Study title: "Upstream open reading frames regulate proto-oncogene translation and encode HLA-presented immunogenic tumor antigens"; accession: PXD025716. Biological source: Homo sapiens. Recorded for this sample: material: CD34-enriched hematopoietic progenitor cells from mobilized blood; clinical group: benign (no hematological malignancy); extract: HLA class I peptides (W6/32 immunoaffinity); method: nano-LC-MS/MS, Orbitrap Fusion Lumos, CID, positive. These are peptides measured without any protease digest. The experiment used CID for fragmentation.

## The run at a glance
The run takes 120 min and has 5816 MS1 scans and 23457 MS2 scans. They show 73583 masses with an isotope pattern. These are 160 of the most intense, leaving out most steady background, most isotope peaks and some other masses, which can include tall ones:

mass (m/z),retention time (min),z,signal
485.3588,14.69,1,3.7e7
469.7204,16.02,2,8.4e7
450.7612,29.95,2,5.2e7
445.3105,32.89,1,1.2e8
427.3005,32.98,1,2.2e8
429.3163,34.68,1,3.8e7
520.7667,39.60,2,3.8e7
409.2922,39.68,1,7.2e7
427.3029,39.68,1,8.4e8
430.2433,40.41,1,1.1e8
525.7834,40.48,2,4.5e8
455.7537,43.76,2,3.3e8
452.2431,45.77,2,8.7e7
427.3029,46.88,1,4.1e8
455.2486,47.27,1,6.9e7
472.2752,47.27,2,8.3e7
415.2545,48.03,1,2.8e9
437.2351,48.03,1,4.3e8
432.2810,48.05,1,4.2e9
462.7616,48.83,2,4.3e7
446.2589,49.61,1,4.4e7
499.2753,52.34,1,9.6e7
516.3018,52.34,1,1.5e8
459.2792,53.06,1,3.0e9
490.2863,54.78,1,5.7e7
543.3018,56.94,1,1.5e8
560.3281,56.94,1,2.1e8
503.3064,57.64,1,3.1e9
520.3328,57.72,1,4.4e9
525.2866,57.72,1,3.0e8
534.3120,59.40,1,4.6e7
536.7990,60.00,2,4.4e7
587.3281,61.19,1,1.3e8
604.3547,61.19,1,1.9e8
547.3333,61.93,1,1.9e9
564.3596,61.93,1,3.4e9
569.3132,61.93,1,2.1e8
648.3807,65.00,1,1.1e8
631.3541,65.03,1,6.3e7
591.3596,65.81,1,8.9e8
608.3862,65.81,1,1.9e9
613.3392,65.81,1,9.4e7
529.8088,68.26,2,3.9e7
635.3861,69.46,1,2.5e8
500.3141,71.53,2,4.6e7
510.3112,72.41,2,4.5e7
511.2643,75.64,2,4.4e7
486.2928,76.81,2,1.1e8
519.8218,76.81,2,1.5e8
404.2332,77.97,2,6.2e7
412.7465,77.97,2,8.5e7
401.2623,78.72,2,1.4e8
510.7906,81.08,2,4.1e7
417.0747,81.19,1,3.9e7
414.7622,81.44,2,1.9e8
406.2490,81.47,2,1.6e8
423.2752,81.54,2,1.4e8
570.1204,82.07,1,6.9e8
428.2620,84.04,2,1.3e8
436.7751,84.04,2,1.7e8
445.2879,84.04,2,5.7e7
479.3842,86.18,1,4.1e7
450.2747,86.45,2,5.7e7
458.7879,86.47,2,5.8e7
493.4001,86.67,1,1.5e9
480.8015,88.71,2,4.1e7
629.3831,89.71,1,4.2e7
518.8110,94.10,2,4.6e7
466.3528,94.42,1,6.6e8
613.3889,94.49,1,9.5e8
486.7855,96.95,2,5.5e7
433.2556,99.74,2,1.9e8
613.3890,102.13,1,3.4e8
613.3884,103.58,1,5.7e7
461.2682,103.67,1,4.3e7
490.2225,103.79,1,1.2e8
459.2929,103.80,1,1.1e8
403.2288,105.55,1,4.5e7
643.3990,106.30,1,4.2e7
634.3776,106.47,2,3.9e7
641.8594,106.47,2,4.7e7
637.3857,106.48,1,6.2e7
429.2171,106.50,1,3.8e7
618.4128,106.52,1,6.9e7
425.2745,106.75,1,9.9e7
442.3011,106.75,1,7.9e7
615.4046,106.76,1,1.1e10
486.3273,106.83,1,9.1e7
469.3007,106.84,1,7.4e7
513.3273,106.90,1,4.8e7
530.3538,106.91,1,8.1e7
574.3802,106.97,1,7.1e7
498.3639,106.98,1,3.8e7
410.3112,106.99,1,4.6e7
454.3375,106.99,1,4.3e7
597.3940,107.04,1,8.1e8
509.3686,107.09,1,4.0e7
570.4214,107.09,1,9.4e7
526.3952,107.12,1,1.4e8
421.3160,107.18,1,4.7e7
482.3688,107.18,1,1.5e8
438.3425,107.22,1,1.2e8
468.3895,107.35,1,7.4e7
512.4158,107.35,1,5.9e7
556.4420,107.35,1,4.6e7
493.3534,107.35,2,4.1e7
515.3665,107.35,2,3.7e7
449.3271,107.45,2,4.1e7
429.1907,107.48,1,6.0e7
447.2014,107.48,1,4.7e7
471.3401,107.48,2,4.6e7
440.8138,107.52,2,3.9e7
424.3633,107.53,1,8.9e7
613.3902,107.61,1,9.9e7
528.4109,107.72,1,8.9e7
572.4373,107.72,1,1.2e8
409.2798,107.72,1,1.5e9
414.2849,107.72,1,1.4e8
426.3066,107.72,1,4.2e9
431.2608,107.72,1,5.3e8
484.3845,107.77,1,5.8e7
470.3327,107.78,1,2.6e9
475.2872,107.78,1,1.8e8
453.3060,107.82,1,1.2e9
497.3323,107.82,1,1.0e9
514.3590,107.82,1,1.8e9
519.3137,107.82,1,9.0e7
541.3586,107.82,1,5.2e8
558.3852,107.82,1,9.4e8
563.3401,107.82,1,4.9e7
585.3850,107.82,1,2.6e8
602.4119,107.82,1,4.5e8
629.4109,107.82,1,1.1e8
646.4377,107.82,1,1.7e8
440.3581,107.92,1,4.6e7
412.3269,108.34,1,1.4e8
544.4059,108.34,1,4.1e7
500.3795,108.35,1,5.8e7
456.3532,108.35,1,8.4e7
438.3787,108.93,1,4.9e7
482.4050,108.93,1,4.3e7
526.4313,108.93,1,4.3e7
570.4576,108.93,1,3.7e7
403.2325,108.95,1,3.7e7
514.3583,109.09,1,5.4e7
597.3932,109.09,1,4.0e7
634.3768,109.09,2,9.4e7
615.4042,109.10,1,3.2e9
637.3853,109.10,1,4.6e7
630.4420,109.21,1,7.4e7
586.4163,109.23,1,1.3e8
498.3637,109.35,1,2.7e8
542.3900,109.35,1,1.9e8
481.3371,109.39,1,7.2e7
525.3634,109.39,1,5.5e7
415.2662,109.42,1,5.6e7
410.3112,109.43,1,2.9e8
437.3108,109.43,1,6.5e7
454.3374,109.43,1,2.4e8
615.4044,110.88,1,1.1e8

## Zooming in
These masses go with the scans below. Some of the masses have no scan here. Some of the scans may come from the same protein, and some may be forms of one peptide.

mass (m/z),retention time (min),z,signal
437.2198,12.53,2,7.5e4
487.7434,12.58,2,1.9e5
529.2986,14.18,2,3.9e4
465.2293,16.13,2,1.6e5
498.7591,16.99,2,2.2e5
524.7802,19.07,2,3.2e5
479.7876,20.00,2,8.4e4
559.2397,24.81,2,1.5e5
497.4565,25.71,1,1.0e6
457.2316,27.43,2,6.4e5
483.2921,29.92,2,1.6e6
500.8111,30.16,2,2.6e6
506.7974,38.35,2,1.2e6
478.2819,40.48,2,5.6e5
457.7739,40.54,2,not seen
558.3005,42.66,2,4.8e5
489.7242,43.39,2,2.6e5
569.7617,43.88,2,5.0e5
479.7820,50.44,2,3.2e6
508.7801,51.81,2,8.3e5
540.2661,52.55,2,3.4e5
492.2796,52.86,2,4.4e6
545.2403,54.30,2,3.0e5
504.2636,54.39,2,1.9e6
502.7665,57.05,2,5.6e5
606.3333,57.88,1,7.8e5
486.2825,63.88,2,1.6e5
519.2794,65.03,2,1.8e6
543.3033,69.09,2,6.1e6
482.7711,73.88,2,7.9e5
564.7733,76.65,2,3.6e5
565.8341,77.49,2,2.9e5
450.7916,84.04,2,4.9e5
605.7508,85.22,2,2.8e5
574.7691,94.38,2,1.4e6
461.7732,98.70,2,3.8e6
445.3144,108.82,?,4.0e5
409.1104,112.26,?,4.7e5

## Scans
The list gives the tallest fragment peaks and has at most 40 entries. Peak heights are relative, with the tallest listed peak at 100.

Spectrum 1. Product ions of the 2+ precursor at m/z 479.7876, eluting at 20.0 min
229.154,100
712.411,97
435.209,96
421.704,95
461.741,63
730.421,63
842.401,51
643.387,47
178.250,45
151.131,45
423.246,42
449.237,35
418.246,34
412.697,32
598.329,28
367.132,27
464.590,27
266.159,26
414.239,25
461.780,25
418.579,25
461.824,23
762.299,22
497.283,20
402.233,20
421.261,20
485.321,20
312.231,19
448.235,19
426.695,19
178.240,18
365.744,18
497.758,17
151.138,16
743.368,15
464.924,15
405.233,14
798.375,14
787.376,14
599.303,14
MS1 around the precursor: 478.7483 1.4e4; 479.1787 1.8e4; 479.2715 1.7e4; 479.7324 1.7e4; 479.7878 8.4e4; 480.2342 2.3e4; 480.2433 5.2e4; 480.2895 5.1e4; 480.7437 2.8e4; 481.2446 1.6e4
Top hit: SRIKTGSPL (prob. 98%)
Fragment matches: y2 = 229.154; b4 = 485.321; b6 = 643.387; b7 = 730.421; b8²⁺ = 414.239; b7-H2O = 712.411; b8-H2O²⁺ = 405.233

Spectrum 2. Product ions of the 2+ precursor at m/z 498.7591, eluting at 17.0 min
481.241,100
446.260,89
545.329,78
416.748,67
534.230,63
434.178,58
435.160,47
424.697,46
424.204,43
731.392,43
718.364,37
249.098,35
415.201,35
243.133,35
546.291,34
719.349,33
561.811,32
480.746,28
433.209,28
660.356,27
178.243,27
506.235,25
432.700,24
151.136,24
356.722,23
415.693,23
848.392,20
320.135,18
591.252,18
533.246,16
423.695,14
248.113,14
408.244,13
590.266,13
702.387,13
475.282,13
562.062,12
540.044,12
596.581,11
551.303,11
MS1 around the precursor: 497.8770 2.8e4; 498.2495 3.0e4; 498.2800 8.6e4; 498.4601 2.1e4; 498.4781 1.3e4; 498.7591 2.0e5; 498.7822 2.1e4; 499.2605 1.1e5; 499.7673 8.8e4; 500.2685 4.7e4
Top hit: QHADVGKEL (prob. 99%)
Fragment matches: y4 = 446.260; y5 = 545.329; y6 = 660.356; y7 = 731.392; b8²⁺ = 433.209; y2-H2O = 243.133; b2-H2O = 248.113; b2-NH3 = 249.098; b3-NH3 = 320.135; b4-H2O = 434.178; b4-NH3 = 435.160; b5-H2O = 533.246; b5-NH3 = 534.230; b6-H2O = 590.266; b6-NH3 = 591.252; b7-H2O = 718.364; b7-NH3 = 719.349; b8-NH3 = 848.392; b8-H2O²⁺ = 424.204; b8-NH3²⁺ = 424.697

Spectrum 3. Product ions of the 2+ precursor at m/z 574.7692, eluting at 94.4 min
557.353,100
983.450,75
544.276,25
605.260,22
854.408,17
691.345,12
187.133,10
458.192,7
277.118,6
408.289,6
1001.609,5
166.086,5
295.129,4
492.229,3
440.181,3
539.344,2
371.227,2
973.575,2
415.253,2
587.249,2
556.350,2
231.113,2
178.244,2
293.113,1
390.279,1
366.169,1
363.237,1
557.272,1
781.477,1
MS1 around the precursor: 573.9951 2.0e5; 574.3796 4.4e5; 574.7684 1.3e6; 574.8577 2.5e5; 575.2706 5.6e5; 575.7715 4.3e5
Top hit: FPEGLFYEF (prob. 99%)
Fragment matches: y1 = 166.086; y2 = 295.129; y3 = 458.192; y4 = 605.260; b5 = 544.276; b6 = 691.345; b7 = 854.408; b8 = 983.450; y2-H2O = 277.118; y3-H2O = 440.181; y4-H2O = 587.249; int(YE) = 293.113

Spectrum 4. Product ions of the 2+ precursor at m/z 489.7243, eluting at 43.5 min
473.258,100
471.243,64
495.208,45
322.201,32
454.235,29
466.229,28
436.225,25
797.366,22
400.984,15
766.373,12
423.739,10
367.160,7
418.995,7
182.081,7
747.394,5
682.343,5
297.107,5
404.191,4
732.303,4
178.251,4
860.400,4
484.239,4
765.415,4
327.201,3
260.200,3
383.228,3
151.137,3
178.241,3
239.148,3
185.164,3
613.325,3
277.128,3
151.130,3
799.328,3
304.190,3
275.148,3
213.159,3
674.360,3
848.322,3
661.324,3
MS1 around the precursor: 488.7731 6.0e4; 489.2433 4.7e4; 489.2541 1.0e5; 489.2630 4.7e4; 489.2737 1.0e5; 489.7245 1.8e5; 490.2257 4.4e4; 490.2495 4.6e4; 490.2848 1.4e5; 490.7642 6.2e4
Top hit: EPSAVPTDY (prob. 90%)
Fragment matches: y1 = 182.081; y2 = 297.107; y4 = 495.208; b5 = 484.239; b7 = 682.343; b8 = 797.366; b4-H2O = 367.160; b5-H2O = 466.229

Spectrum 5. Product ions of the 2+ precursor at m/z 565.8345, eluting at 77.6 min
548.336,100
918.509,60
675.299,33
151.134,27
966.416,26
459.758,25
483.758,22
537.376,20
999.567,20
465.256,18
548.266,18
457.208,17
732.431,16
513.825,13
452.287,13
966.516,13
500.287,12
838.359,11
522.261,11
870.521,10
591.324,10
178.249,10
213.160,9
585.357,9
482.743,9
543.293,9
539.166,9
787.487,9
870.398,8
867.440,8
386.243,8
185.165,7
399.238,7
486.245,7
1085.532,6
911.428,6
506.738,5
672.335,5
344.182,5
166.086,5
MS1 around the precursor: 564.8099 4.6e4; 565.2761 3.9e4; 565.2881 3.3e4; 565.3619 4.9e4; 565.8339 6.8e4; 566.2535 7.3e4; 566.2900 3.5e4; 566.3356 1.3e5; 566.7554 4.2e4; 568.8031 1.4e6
Top hit: VLWFKPVEL (prob. 99%)
Fragment matches: y5 = 585.357; y6 = 732.431; y7 = 918.509; y7²⁺ = 459.758; b2 = 213.160; b3 = 399.238; b7 = 870.521; b8 = 999.567; b8²⁺ = 500.287; a2 = 185.165
Further peaks fit a co-eluting peptide: SPEDFVYQF/2 at m/z 566.25, with y1 = 166.086; y3 = 457.208; b6 = 675.299; b7 = 838.359; b8 = 966.416

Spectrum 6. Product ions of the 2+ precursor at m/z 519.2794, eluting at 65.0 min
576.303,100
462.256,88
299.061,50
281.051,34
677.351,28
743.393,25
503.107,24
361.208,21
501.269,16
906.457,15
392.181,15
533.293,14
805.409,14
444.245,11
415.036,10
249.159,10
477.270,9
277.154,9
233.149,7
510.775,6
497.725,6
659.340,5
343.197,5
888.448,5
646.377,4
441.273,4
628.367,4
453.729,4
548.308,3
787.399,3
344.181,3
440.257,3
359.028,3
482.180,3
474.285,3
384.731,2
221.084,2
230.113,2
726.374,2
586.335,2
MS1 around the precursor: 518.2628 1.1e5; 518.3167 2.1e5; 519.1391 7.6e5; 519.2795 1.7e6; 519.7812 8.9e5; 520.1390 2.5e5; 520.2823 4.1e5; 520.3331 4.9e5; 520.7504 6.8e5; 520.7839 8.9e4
Top hit: IYDLATQTL (prob. 99%)
Fragment matches: y2 = 233.149; y3 = 361.208; y4 = 462.256; y5 = 533.293; y6 = 646.377; b2 = 277.154; b3 = 392.181; b5 = 576.303; b6 = 677.351; b7 = 805.409; b8 = 906.457; y3-H2O = 343.197; y3-NH3 = 344.181; y4-H2O = 444.245; y6-H2O = 628.367; y7-H2O = 743.393; b6-H2O = 659.340; b7-H2O = 787.399; b8-H2O = 888.448; a2 = 249.159; a5 = 548.308; int(TQ) = 230.113

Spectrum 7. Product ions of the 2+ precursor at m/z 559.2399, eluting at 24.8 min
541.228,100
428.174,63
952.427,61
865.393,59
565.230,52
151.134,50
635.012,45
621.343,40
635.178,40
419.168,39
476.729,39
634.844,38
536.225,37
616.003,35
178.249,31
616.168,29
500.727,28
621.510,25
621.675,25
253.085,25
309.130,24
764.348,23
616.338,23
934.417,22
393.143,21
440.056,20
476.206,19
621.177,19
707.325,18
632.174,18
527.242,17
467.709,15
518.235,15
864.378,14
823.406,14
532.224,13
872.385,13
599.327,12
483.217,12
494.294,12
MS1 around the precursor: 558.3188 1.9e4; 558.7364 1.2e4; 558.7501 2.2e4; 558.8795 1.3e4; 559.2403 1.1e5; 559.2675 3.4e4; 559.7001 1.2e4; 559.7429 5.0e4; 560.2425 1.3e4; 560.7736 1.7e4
Top hit: FPHGNPGGTSM[+15.9949] (prob. 99%)
Fragment matches: y2 = 253.085; y6 = 565.230; b7 = 707.325; b8 = 764.348; b9 = 865.393; b10 = 952.427; y4-H2O = 393.143; y9-H2O²⁺ = 428.174; b5-NH3 = 536.225; b10-H2O = 934.417; b10-H2O²⁺ = 467.709; precursor-CH4SO²⁺ = 527.242; int(HGN) = 309.130

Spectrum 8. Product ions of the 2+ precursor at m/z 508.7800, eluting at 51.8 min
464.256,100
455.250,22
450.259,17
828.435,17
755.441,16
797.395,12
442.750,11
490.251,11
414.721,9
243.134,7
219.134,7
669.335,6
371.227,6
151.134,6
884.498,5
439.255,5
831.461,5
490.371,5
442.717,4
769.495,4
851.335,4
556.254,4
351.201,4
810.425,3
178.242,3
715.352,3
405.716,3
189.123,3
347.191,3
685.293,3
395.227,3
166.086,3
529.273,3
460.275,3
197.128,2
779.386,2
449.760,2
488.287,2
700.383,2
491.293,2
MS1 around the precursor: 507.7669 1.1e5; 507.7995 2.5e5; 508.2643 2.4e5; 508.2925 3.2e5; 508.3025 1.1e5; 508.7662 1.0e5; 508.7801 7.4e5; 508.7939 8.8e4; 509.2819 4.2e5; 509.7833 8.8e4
Top hit: ERSGVWLVA (prob. 99%)
Fragment matches: y2 = 189.123; y4 = 488.287; b5 = 529.273; b6 = 715.352; b7 = 828.435; b7²⁺ = 414.721; b8²⁺ = 464.256; b7-H2O = 810.425; b7-H2O²⁺ = 405.716; b8-H2O²⁺ = 455.250
Further peaks fit a co-eluting peptide: EHFAALQSL/2 at m/z 508.26, with y2 = 219.134; y3 = 347.191; y4 = 460.275; b5 = 556.254; b6 = 669.335; b7 = 797.395

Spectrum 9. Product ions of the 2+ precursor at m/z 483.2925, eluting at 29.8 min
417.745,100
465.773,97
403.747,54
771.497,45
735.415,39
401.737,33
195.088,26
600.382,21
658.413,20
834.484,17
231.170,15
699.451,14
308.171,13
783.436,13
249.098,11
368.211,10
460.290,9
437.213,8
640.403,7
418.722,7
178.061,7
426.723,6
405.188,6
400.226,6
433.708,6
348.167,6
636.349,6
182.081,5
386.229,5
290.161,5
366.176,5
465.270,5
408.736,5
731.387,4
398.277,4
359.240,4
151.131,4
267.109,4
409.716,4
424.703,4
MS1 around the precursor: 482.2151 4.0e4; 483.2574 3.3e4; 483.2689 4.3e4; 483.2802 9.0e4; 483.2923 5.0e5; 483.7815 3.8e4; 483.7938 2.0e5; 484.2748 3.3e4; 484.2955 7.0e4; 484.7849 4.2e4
Top hit: GHLEKAVVL (prob. 98%)
Fragment matches: y2 = 231.170; y6 = 658.413; y7 = 771.497; b2 = 195.088; b3 = 308.171; b4 = 437.213; b6 = 636.349; b7 = 735.415; b7²⁺ = 368.211; b8 = 834.484; b8²⁺ = 417.745; y6-H2O = 640.403; b3-H2O = 290.161; b8-H2O²⁺ = 408.736; int(KAVV) = 398.277

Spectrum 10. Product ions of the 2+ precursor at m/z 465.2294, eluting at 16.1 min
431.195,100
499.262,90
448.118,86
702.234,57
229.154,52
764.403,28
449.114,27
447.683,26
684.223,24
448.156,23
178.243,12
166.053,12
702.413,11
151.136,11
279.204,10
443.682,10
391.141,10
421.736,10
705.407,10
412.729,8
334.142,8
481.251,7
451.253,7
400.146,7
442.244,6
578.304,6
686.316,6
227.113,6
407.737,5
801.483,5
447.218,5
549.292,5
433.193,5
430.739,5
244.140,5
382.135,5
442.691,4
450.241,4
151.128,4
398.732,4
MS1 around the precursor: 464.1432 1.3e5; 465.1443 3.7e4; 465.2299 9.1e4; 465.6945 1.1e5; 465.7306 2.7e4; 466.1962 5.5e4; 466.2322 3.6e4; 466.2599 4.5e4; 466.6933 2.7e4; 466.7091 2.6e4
Top hit: SRGPTPPAM[+15.9949] (prob. 99%)
Fragment matches: y1 = 166.053; y3 = 334.142; y4 = 431.195; y7 = 686.316; b2 = 244.140; b5 = 499.262; b8 = 764.403; b2-NH3 = 227.113; b5-H2O = 481.251; b6-H2O = 578.304

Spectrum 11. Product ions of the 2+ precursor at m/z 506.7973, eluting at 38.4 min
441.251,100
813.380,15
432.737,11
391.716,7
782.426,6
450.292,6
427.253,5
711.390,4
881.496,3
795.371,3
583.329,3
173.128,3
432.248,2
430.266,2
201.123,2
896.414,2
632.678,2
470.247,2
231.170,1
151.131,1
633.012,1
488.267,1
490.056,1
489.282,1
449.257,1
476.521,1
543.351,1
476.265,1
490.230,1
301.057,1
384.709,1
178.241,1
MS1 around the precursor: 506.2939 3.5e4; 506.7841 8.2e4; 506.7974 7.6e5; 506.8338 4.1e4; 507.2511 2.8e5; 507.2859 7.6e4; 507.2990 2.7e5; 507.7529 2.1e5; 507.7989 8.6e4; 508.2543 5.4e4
Top hit: NRAQIQAVI (prob. 99%)
Fragment matches: y2 = 231.170; y4 = 430.266; y5 = 543.351; b4 = 470.247; b5 = 583.329; b6 = 711.390; b7 = 782.426; b7²⁺ = 391.716; b8 = 881.496; b8²⁺ = 441.251; b8-H2O²⁺ = 432.248; b8-NH3²⁺ = 432.737

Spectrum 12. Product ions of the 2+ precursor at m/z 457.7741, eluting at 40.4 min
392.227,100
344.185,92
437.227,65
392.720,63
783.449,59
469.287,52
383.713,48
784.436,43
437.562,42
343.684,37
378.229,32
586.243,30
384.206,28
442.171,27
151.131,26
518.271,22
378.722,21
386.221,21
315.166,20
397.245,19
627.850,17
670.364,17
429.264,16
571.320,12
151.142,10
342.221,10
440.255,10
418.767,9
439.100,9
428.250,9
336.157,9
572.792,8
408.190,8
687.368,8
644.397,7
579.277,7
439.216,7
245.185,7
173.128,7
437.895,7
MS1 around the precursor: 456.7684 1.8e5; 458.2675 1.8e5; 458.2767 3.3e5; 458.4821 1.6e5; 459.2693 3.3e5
Top hit: NRVVSNLL (prob. 65%) / RALQSNII (prob. 30%)
The fragments do not clearly separate these candidates.
Fragment matches, assuming the first: y2 = 245.185; y6 = 644.397; b4 = 469.287; b6 = 670.364; b7 = 783.449; b7²⁺ = 392.227; y4-H2O = 428.250; b7-NH3²⁺ = 383.713; a3 = 342.221; int(SNL) = 315.166

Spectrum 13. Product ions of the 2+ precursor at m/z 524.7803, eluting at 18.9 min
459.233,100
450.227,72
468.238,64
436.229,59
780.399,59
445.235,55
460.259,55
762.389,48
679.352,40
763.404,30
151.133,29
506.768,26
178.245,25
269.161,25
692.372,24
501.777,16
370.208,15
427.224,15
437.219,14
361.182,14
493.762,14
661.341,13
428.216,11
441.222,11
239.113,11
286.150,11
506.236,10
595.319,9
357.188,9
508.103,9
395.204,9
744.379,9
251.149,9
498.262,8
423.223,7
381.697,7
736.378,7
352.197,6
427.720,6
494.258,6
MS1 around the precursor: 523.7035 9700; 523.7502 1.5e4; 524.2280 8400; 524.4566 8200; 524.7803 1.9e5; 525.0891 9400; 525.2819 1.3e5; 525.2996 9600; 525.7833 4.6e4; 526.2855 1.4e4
Top hit: ERAPPQTHL (prob. 99%)
Fragment matches: y2 = 269.161; y3 = 370.208; y4 = 498.262; y5 = 595.319; y6 = 692.372; y7 = 763.404; y8²⁺ = 460.259; b2 = 286.150; b3 = 357.188; b6 = 679.352; b7 = 780.399; b8²⁺ = 459.233; y2-H2O = 251.149; y3-H2O = 352.197; b4-H2O = 436.229; b6-H2O = 661.341; b7-H2O = 762.389; b7-H2O²⁺ = 381.697; b8-H2O²⁺ = 450.227; int(TH) = 239.113

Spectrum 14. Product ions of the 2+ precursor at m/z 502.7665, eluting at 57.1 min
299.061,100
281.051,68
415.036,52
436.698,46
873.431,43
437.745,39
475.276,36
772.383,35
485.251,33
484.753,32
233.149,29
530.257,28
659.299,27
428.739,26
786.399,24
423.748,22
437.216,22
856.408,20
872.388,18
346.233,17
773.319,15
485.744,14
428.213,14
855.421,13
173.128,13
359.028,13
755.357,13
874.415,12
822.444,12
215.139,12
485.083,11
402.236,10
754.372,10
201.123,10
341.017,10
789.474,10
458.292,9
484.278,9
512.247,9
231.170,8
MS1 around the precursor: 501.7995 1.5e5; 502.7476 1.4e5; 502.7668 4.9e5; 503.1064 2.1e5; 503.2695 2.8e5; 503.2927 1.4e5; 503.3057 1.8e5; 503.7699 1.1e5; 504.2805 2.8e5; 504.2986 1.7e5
Top hit: SLNSQELTL (prob. 99%)
Fragment matches: y2 = 233.149; y3 = 346.233; y4 = 475.276; b2 = 201.123; b5 = 530.257; b6 = 659.299; b7 = 772.383; b8 = 873.431; y2-H2O = 215.139; y7-H2O = 786.399; b5-H2O = 512.247; b7-H2O = 754.372; b7-NH3 = 755.357; b8-H2O = 855.421; b8-NH3 = 856.408; a2 = 173.128

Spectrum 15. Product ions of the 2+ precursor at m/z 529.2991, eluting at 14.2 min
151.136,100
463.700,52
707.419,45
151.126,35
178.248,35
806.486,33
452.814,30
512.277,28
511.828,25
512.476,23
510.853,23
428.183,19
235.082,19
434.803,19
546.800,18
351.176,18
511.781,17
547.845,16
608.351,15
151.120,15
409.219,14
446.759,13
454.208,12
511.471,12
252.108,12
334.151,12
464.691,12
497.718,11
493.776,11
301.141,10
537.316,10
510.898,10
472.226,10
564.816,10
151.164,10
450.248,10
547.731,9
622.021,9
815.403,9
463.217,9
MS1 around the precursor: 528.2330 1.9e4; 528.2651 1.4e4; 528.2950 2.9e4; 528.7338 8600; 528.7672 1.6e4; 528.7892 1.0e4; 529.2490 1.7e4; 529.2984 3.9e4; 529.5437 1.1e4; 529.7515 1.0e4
Top hit: NHVVAKSRF (prob. 99%)
Fragment matches: y3 = 409.219; y4 = 537.316; y5 = 608.351; y6 = 707.419; y7 = 806.486; b2 = 252.108; b3 = 351.176; b4 = 450.248; b8²⁺ = 446.759; b2-NH3 = 235.082; b3-NH3 = 334.151

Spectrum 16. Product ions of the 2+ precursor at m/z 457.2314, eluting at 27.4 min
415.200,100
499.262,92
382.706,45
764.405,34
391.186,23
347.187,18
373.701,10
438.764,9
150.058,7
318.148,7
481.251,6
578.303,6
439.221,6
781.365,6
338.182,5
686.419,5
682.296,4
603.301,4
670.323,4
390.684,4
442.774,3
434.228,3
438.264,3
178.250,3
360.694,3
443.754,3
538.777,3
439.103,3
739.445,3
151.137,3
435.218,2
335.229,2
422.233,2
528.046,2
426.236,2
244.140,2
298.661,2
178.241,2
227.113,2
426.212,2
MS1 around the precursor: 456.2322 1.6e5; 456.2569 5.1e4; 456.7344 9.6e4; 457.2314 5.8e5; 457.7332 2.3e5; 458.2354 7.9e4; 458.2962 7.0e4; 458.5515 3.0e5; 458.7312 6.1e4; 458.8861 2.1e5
Compared with scan 10, the neutral mass is about 16.00 Da lighter. Recurring here: scan 10's b2, b5 and b8. Shifted by that mass: scan 10's y1 to 150.058, y3 to 318.148, y4 to 415.200, y7 to 670.323.
Top hit: SRGPTPPAM (prob. 99%)
Fragment matches: y1 = 150.058; y3 = 318.148; y4 = 415.200; y7 = 670.323; b2 = 244.140; b5 = 499.262; b6²⁺ = 298.661; b7²⁺ = 347.187; b8 = 764.405; b8²⁺ = 382.706; b2-NH3 = 227.113; b5-H2O = 481.251; b6-H2O = 578.303; b7-H2O²⁺ = 338.182; b8-H2O²⁺ = 373.701

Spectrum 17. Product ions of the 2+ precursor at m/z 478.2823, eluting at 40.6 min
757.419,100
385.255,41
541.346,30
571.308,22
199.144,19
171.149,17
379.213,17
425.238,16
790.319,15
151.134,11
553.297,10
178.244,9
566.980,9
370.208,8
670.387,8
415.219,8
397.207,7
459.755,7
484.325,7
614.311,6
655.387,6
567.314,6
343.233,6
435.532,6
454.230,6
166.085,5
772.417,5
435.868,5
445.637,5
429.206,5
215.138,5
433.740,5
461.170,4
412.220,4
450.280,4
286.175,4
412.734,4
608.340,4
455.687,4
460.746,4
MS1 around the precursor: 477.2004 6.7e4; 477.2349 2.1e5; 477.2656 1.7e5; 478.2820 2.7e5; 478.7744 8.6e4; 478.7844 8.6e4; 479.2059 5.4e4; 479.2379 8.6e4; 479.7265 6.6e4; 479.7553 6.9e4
Top hit: VVSEGVPRI (prob. 99%)
Fragment matches: y3 = 385.255; y4 = 484.325; y5 = 541.346; y6 = 670.387; y7 = 757.419; y7²⁺ = 379.213; b2 = 199.144; b3 = 286.175; b4 = 415.219; b6 = 571.308; b8²⁺ = 412.734; y7-H2O²⁺ = 370.208; b4-H2O = 397.207; b5-H2O = 454.230; b6-H2O = 553.297; a2 = 171.149

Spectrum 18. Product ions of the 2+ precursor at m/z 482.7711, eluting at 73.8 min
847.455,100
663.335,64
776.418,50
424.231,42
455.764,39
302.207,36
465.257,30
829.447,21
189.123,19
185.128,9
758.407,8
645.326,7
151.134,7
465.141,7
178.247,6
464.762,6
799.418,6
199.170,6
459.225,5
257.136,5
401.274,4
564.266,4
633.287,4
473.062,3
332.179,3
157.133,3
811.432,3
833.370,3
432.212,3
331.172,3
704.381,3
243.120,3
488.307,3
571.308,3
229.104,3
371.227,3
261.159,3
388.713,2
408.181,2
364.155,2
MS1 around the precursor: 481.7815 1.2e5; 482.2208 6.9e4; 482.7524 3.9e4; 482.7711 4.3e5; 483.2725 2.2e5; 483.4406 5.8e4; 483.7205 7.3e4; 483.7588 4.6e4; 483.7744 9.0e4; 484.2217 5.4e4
Top hit: FLSESVLAV (prob. 99%)
Fragment matches: y2 = 189.123; y3 = 302.207; y4 = 401.274; y5 = 488.307; y7 = 704.381; b2 = 261.159; b5 = 564.266; b6 = 663.335; b7 = 776.418; b8 = 847.455; b4-H2O = 459.225; b6-H2O = 645.326; b7-H2O = 758.407; b8-H2O = 829.447; int(LA-CO) = 157.133; int(LA) = 185.128; int(SVLA) = 371.227

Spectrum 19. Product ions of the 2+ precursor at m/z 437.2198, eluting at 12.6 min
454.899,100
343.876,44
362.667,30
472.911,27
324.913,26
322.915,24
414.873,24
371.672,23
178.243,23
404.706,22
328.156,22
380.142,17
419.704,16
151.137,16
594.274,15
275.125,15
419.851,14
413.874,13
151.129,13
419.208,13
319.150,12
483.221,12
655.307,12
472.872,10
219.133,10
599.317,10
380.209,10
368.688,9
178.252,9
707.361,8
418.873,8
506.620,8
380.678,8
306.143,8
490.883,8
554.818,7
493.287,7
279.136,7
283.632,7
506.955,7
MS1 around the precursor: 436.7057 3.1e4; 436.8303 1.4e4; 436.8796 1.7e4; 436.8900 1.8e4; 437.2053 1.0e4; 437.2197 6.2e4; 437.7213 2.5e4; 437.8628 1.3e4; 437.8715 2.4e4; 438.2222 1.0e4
Top hit: HHAHTASL (prob. 99%)
Fragment matches: y2 = 219.133; y6 = 599.317; y7²⁺ = 368.688; b2 = 275.125; b4 = 483.221; b6 = 655.307; b6²⁺ = 328.156; b7²⁺ = 371.672; b5-H2O²⁺ = 283.632; b6-H2O²⁺ = 319.150; b7-H2O²⁺ = 362.667

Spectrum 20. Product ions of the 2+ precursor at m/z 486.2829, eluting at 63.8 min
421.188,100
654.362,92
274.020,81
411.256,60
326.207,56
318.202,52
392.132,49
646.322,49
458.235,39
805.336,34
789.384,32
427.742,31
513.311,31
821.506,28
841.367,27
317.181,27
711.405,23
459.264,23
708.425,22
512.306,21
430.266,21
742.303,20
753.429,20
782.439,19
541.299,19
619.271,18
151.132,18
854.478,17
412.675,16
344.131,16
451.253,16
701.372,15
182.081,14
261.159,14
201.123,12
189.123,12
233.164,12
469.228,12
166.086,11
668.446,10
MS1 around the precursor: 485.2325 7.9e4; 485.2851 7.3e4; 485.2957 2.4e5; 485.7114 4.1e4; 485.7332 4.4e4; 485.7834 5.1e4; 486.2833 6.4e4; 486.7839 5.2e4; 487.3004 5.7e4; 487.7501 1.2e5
Top hit: FLPPAQVTV (prob. 99%)
Fragment matches: y3 = 318.202; y7 = 711.405; b2 = 261.159; b6 = 654.362; b7 = 753.429; b8 = 854.478; y2-H2O = 201.123; a2 = 233.164
Further peaks fit a co-eluting peptide: VLQEALQGL/2 at m/z 485.78, with y2 = 189.123; y3 = 317.181; y4 = 430.266; b5 = 541.299; b7 = 782.439

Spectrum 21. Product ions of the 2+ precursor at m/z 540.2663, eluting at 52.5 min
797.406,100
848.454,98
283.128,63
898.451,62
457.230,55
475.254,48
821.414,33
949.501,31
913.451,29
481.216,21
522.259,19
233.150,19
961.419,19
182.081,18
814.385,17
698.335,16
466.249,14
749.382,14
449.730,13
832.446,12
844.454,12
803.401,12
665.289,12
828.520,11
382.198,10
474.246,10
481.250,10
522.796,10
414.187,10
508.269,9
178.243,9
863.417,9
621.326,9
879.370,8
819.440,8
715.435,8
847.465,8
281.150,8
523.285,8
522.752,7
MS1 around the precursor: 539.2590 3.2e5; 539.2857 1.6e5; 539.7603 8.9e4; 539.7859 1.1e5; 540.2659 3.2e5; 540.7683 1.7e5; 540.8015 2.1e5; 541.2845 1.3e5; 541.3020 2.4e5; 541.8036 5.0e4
Top hit: TPPDSSLVTY (prob. 90%)
Fragment matches: y1 = 182.081; y2 = 283.128; y3 = 382.198; b7 = 698.335; b8 = 797.406; b9 = 898.451; y8-H2O = 863.417

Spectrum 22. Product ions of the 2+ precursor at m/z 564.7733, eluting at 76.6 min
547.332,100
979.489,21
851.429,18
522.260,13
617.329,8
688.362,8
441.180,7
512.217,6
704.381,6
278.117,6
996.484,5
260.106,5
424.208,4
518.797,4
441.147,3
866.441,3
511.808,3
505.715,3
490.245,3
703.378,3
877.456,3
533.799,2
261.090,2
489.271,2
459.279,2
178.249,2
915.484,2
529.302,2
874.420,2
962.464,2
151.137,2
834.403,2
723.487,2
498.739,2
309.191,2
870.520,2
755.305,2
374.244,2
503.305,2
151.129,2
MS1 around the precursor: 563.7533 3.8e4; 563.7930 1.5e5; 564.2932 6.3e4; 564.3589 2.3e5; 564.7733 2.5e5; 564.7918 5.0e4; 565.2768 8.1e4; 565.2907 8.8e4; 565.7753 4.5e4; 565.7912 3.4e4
Top hit: LLFDQAYQM (prob. 99%)
Fragment matches: y2 = 278.117; y3 = 441.180; y4 = 512.217; y6 = 755.305; b3 = 374.244; b4 = 489.271; b5 = 617.329; b6 = 688.362; b7 = 851.429; b8 = 979.489; y2-H2O = 260.106; y2-NH3 = 261.090; b7-NH3 = 834.403; b8-NH3 = 962.464

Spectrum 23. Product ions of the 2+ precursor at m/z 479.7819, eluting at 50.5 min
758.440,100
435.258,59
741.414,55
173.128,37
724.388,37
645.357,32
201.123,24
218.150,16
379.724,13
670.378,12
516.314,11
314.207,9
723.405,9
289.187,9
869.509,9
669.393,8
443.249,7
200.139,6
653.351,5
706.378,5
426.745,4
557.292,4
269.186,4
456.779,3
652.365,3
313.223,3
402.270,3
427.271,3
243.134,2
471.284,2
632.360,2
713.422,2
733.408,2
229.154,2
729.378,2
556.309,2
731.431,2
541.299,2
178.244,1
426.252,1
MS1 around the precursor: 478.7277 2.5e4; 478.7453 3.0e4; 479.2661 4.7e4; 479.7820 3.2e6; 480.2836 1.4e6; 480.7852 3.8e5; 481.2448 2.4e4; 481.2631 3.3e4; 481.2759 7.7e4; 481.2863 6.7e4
Top hit: SLLENIAKA (prob. 99%)
Fragment matches: y2 = 218.150; y3 = 289.187; y4 = 402.270; y5 = 516.314; y6 = 645.357; y7 = 758.440; y7²⁺ = 379.724; b2 = 201.123; b3 = 314.207; b4 = 443.249; b5 = 557.292; b6 = 670.378; b7 = 741.414; b8 = 869.509; b8²⁺ = 435.258; y2-H2O = 200.139; b6-H2O = 652.365; b6-NH3 = 653.351; b7-H2O = 723.405; b7-NH3 = 724.388; b8-H2O²⁺ = 426.252; b8-NH3²⁺ = 426.745; a2 = 173.128; a7 = 713.422; int(LE) = 243.134; int(IAK) = 313.223

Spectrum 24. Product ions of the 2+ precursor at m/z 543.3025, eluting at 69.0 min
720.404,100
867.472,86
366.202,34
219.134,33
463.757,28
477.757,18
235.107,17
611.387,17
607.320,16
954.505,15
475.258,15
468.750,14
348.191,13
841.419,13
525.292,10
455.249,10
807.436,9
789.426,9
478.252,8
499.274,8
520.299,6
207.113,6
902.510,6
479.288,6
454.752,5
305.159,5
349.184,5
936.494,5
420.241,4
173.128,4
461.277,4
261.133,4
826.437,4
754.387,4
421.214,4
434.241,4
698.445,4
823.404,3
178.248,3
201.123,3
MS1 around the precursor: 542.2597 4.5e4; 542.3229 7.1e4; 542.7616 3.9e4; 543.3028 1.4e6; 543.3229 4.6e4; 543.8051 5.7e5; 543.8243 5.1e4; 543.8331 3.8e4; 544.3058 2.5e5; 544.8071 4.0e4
Top hit: IQHDLIFSL (prob. 99%)
Fragment matches: y2 = 219.134; y3 = 366.202; y4 = 479.288; b5 = 607.320; b6 = 720.404; b7 = 867.472; b7²⁺ = 434.241; b8 = 954.505; b8²⁺ = 477.757; y2-H2O = 201.123; y3-H2O = 348.191; y4-H2O = 461.277; y8-NH3²⁺ = 478.252; b8-H2O = 936.494; b8-H2O²⁺ = 468.750; int(FS-CO) = 207.113; int(FS) = 235.107

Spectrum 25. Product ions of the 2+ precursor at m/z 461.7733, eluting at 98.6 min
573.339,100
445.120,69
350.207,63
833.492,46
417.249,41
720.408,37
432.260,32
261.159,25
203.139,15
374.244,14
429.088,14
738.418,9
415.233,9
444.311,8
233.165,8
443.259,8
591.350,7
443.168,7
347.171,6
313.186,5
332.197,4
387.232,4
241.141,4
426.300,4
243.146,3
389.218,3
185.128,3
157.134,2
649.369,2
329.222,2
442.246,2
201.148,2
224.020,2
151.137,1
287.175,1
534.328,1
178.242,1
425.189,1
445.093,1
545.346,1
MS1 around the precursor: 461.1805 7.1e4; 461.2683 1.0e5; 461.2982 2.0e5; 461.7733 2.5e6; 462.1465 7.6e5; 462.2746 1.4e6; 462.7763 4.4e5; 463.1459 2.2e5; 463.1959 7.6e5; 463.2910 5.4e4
Top hit: ALFGALFLA (prob. 99%)
Fragment matches: y2 = 203.139; y3 = 350.207; y5 = 534.328; y6 = 591.350; y7 = 738.418; b2 = 185.128; b3 = 332.197; b4 = 389.218; b6 = 573.339; b7 = 720.408; b8 = 833.492; b5-H2O = 442.246; a2 = 157.134; a6 = 545.346; int(LF-CO) = 233.165; int(LF) = 261.159; int(LFL) = 374.244

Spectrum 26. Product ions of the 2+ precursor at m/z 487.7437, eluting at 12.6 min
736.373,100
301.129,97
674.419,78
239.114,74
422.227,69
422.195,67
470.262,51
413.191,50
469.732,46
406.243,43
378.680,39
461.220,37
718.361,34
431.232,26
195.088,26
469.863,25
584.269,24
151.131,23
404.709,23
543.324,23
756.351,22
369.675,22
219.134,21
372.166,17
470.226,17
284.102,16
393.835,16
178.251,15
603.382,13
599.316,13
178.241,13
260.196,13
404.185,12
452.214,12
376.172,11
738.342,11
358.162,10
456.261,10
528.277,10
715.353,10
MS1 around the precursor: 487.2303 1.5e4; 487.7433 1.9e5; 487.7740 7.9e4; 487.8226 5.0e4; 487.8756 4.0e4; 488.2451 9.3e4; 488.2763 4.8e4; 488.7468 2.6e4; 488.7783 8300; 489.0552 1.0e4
Relative to scan 19, this peptide measures about 101.05 Da heavier. Shared peaks include scan 19's y2 and y6. Shifted by that mass, divided by the ion's charge: that scan's b2 to 376.172 (b3 here), b4 to 584.269 (b5 here), b6 to 756.351 (b7 here), b6²⁺ to 378.680 (b7²⁺ here), b7²⁺ to 422.195 (b8²⁺ here).
Top hit: THHAHTASL (prob. 99%)
Fragment matches: y2 = 219.134; y5 = 528.277; y6 = 599.316; y7 = 736.373; b2 = 239.114; b3 = 376.172; b5 = 584.269; b7 = 756.351; b7²⁺ = 378.680; b8²⁺ = 422.195; y7-H2O = 718.361; b3-H2O = 358.162; b7-H2O = 738.342; b7-H2O²⁺ = 369.675; b8-H2O²⁺ = 413.191
Further peaks fit a co-eluting peptide: YHAKSQKL/2 at m/z 487.77, with y2 = 260.196; b2 = 301.129; b3 = 372.166; y5 = 603.382; y6 = 674.419; b6 = 715.353

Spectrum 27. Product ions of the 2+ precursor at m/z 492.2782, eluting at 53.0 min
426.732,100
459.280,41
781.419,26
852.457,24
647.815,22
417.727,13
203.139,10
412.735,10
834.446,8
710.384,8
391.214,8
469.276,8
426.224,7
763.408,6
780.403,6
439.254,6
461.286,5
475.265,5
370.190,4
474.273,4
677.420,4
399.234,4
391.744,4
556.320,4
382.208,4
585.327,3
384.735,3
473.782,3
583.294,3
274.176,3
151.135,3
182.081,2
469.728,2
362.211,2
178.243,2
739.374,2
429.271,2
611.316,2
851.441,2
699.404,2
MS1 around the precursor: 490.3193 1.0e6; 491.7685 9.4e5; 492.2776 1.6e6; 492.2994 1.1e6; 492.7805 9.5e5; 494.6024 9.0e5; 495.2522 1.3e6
Top hit: ERIPDVAAL (prob. 99%)
Fragment matches: y2 = 203.139; y3 = 274.176; y6 = 585.327; b3 = 399.234; b5 = 611.316; b6 = 710.384; b7 = 781.419; b7²⁺ = 391.214; b8 = 852.457; b8²⁺ = 426.732; b3-NH3 = 382.208; b7-H2O = 763.408; b8-H2O = 834.446; b8-H2O²⁺ = 417.727

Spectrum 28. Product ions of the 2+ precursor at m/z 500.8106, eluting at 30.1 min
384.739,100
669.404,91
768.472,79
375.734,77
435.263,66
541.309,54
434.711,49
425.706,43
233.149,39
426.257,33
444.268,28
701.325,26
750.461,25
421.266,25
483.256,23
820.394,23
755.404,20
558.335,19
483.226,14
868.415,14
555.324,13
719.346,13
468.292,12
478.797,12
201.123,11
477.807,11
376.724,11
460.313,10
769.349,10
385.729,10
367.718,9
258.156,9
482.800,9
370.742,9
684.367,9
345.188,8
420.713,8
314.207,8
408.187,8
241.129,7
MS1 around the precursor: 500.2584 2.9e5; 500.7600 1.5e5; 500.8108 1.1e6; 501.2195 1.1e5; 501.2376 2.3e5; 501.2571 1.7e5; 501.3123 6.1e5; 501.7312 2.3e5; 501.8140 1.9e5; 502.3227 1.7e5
Top hit: TRSPVKVTL (prob. 99%)
Fragment matches: y2 = 233.149; y4 = 460.313; b2 = 258.156; b3 = 345.188; b5 = 541.309; b6 = 669.404; b7 = 768.472; b7²⁺ = 384.739; b8²⁺ = 435.263; y3-H2O = 314.207; b2-NH3 = 241.129; b7-H2O = 750.461; b7-H2O²⁺ = 375.734; b8-H2O²⁺ = 426.257; int(VT) = 201.123

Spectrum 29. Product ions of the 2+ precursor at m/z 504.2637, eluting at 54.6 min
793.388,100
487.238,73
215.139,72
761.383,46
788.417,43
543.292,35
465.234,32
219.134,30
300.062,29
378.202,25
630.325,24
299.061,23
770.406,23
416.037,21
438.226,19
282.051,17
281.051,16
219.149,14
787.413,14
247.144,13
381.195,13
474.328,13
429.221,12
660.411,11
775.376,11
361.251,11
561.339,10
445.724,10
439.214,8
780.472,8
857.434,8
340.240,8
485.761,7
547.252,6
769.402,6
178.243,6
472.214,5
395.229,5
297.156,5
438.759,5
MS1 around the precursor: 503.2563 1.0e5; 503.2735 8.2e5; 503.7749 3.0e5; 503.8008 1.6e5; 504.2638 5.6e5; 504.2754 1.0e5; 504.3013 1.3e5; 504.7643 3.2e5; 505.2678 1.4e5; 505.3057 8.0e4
Top hit: FVPAQSYPV (prob. 99%)
Fragment matches: y2 = 215.139; y3 = 378.202; y4 = 465.234; y7 = 761.383; b2 = 247.144; b5 = 543.292; b6 = 630.325; b7 = 793.388; b7-H2O = 775.376; a2 = 219.149; int(PAQ) = 297.156; int(PAQSY) = 547.252

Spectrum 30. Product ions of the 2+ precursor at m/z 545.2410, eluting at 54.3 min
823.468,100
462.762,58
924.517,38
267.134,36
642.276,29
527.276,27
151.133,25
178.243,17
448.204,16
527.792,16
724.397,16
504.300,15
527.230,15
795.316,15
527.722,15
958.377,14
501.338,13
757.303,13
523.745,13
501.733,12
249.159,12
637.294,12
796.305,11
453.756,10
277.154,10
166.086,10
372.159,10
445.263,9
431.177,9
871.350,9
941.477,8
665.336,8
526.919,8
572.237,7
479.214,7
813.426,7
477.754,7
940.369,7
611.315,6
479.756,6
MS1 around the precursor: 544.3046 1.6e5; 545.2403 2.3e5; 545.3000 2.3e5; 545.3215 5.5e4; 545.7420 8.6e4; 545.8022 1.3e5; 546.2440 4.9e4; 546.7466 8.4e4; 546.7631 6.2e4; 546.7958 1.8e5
Top hit: YLSDYDNSL (prob. 99%)
Fragment matches: y4 = 448.204; b2 = 277.154; b4 = 479.214; b5 = 642.276; b6 = 757.303; b7 = 871.350; b8 = 958.377; y4-NH3 = 431.177; y7-H2O = 795.316; y7-NH3 = 796.305; b8-H2O = 940.369; a2 = 249.159
Further peaks fit a co-eluting peptide: RPVEEIVTF/2 at m/z 545.30, with y1 = 166.086; y2 = 267.134; b5 = 611.315; b6 = 724.397; b7 = 823.468; b8 = 924.517

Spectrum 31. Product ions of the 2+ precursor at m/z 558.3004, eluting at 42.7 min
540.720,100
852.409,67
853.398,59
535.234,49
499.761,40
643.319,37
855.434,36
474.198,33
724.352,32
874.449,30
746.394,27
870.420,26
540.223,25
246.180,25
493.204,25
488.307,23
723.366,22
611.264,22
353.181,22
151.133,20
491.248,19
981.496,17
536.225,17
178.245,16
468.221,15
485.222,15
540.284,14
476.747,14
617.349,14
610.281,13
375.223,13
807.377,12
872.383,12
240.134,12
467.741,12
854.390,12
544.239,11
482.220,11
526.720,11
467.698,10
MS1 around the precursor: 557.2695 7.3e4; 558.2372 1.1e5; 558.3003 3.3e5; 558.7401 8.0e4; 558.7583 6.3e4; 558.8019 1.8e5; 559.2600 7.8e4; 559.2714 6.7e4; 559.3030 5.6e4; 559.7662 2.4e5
Top hit: QLQEELEKV (prob. 99%)
Fragment matches: y2 = 246.180; y3 = 375.223; y4 = 488.307; y5 = 617.349; y6 = 746.394; y7 = 874.449; b7 = 870.420; b8²⁺ = 499.761; b3-NH3 = 353.181; b4-NH3 = 482.220; b5-H2O = 610.281; b5-NH3 = 611.264; b6-H2O = 723.366; b6-NH3 = 724.352; b7-H2O = 852.409; b7-NH3 = 853.398; b8-NH3 = 981.496; b8-NH3²⁺ = 491.248

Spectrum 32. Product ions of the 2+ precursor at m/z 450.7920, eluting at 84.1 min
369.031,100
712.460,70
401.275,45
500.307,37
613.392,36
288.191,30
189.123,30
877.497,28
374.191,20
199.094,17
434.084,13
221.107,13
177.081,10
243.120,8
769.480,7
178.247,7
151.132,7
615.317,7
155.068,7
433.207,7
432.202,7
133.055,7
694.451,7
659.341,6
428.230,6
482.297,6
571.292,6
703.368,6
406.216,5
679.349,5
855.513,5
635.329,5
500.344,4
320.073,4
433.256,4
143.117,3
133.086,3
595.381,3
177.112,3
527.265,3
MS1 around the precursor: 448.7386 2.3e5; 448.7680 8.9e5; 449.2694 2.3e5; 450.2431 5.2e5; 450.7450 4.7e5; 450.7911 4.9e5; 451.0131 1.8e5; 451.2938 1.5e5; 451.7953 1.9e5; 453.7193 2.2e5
Top hit: LLSSVLVGL (prob. 99%)
Fragment matches: y2 = 189.123; y3 = 288.191; y4 = 401.275; y5 = 500.344; b5 = 500.307; b6 = 613.392; b7 = 712.460; b8 = 769.480; b5-H2O = 482.297; b6-H2O = 595.381; b7-H2O = 694.451

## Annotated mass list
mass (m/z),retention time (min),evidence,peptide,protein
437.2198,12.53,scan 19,HHAHTASL,PAK1IP1
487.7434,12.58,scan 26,THHAHTASL,PAK1IP1
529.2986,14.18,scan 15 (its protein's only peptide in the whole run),NHVVAKSRF,RPL18A (rests on one peptide)
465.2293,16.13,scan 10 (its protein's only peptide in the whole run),SRGPTPPAM[+15.9949],MAP7D1 (rests on one peptide)
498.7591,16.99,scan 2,QHADVGKEL,FANCD2
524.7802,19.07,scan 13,ERAPPQTHL,BAG6
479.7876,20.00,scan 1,SRIKTGSPL,MED12
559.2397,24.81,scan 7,FPHGNPGGTSM[+15.9949],ZMIZ1
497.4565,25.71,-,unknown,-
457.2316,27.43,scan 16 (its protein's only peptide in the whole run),SRGPTPPAM,MAP7D1 (rests on one peptide)
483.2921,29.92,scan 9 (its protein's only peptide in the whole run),GHLEKAVVL,BHLHE40 (or a close relative) (rests on one peptide)
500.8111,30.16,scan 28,TRSPVKVTL,OPA1
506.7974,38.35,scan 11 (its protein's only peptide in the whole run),NRAQIQAVI,KPNA5 (or a close relative) (rests on one peptide)
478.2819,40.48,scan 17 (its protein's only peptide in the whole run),VVSEGVPRI,BLOC1S4 (rests on one peptide)
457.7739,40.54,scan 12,NRVVSNLL (uncertain),"ARL6IP5, if the peptide is right"
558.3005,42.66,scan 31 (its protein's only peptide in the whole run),QLQEELEKV,SEC23IP (rests on one peptide)
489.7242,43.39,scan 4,EPSAVPTDY,SON
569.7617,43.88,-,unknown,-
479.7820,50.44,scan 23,SLLENIAKA,MED12
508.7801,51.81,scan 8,ERSGVWLVA,MED12
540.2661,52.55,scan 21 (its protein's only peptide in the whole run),TPPDSSLVTY,DCTN2 (rests on one peptide)
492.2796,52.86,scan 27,ERIPDVAAL,ATP6AP2
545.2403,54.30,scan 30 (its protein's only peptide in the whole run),YLSDYDNSL,VPS13A (rests on one peptide)
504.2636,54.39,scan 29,FVPAQSYPV,NUMB
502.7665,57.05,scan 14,SLNSQELTL,SENP7
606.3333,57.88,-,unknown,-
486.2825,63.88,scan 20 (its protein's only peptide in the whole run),FLPPAQVTV,NOL6 (rests on one peptide)
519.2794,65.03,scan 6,IYDLATQTL,AAMP
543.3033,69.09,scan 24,IQHDLIFSL,HIF1A
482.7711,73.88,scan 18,FLSESVLAV,PAK1IP1
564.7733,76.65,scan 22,LLFDQAYQM,ATAD2
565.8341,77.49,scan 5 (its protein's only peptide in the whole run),VLWFKPVEL,TSR1 (rests on one peptide)
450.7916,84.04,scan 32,LLSSVLVGL,ATP13A2
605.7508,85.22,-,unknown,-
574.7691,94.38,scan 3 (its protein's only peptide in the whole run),FPEGLFYEF,LIMS1 (or a close relative) (rests on one peptide)
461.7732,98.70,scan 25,ALFGALFLA,PLTP
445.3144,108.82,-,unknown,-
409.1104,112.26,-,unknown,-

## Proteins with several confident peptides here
- Scans 1, 8 and 23: 3 peptides of Mediator of RNA polymerase II transcription subunit 12 (MED12, Q93074). These scans cover residues 386-394, 1377-1385 and 1421-1429 of its 2177 residues.
- Scans 18, 19 and 26: 3 peptides of p21-activated protein kinase-interacting protein 1 (PAK1IP1, Q9NWT1). These scans cover residues 37-45 and 212-220 of its 392 residues.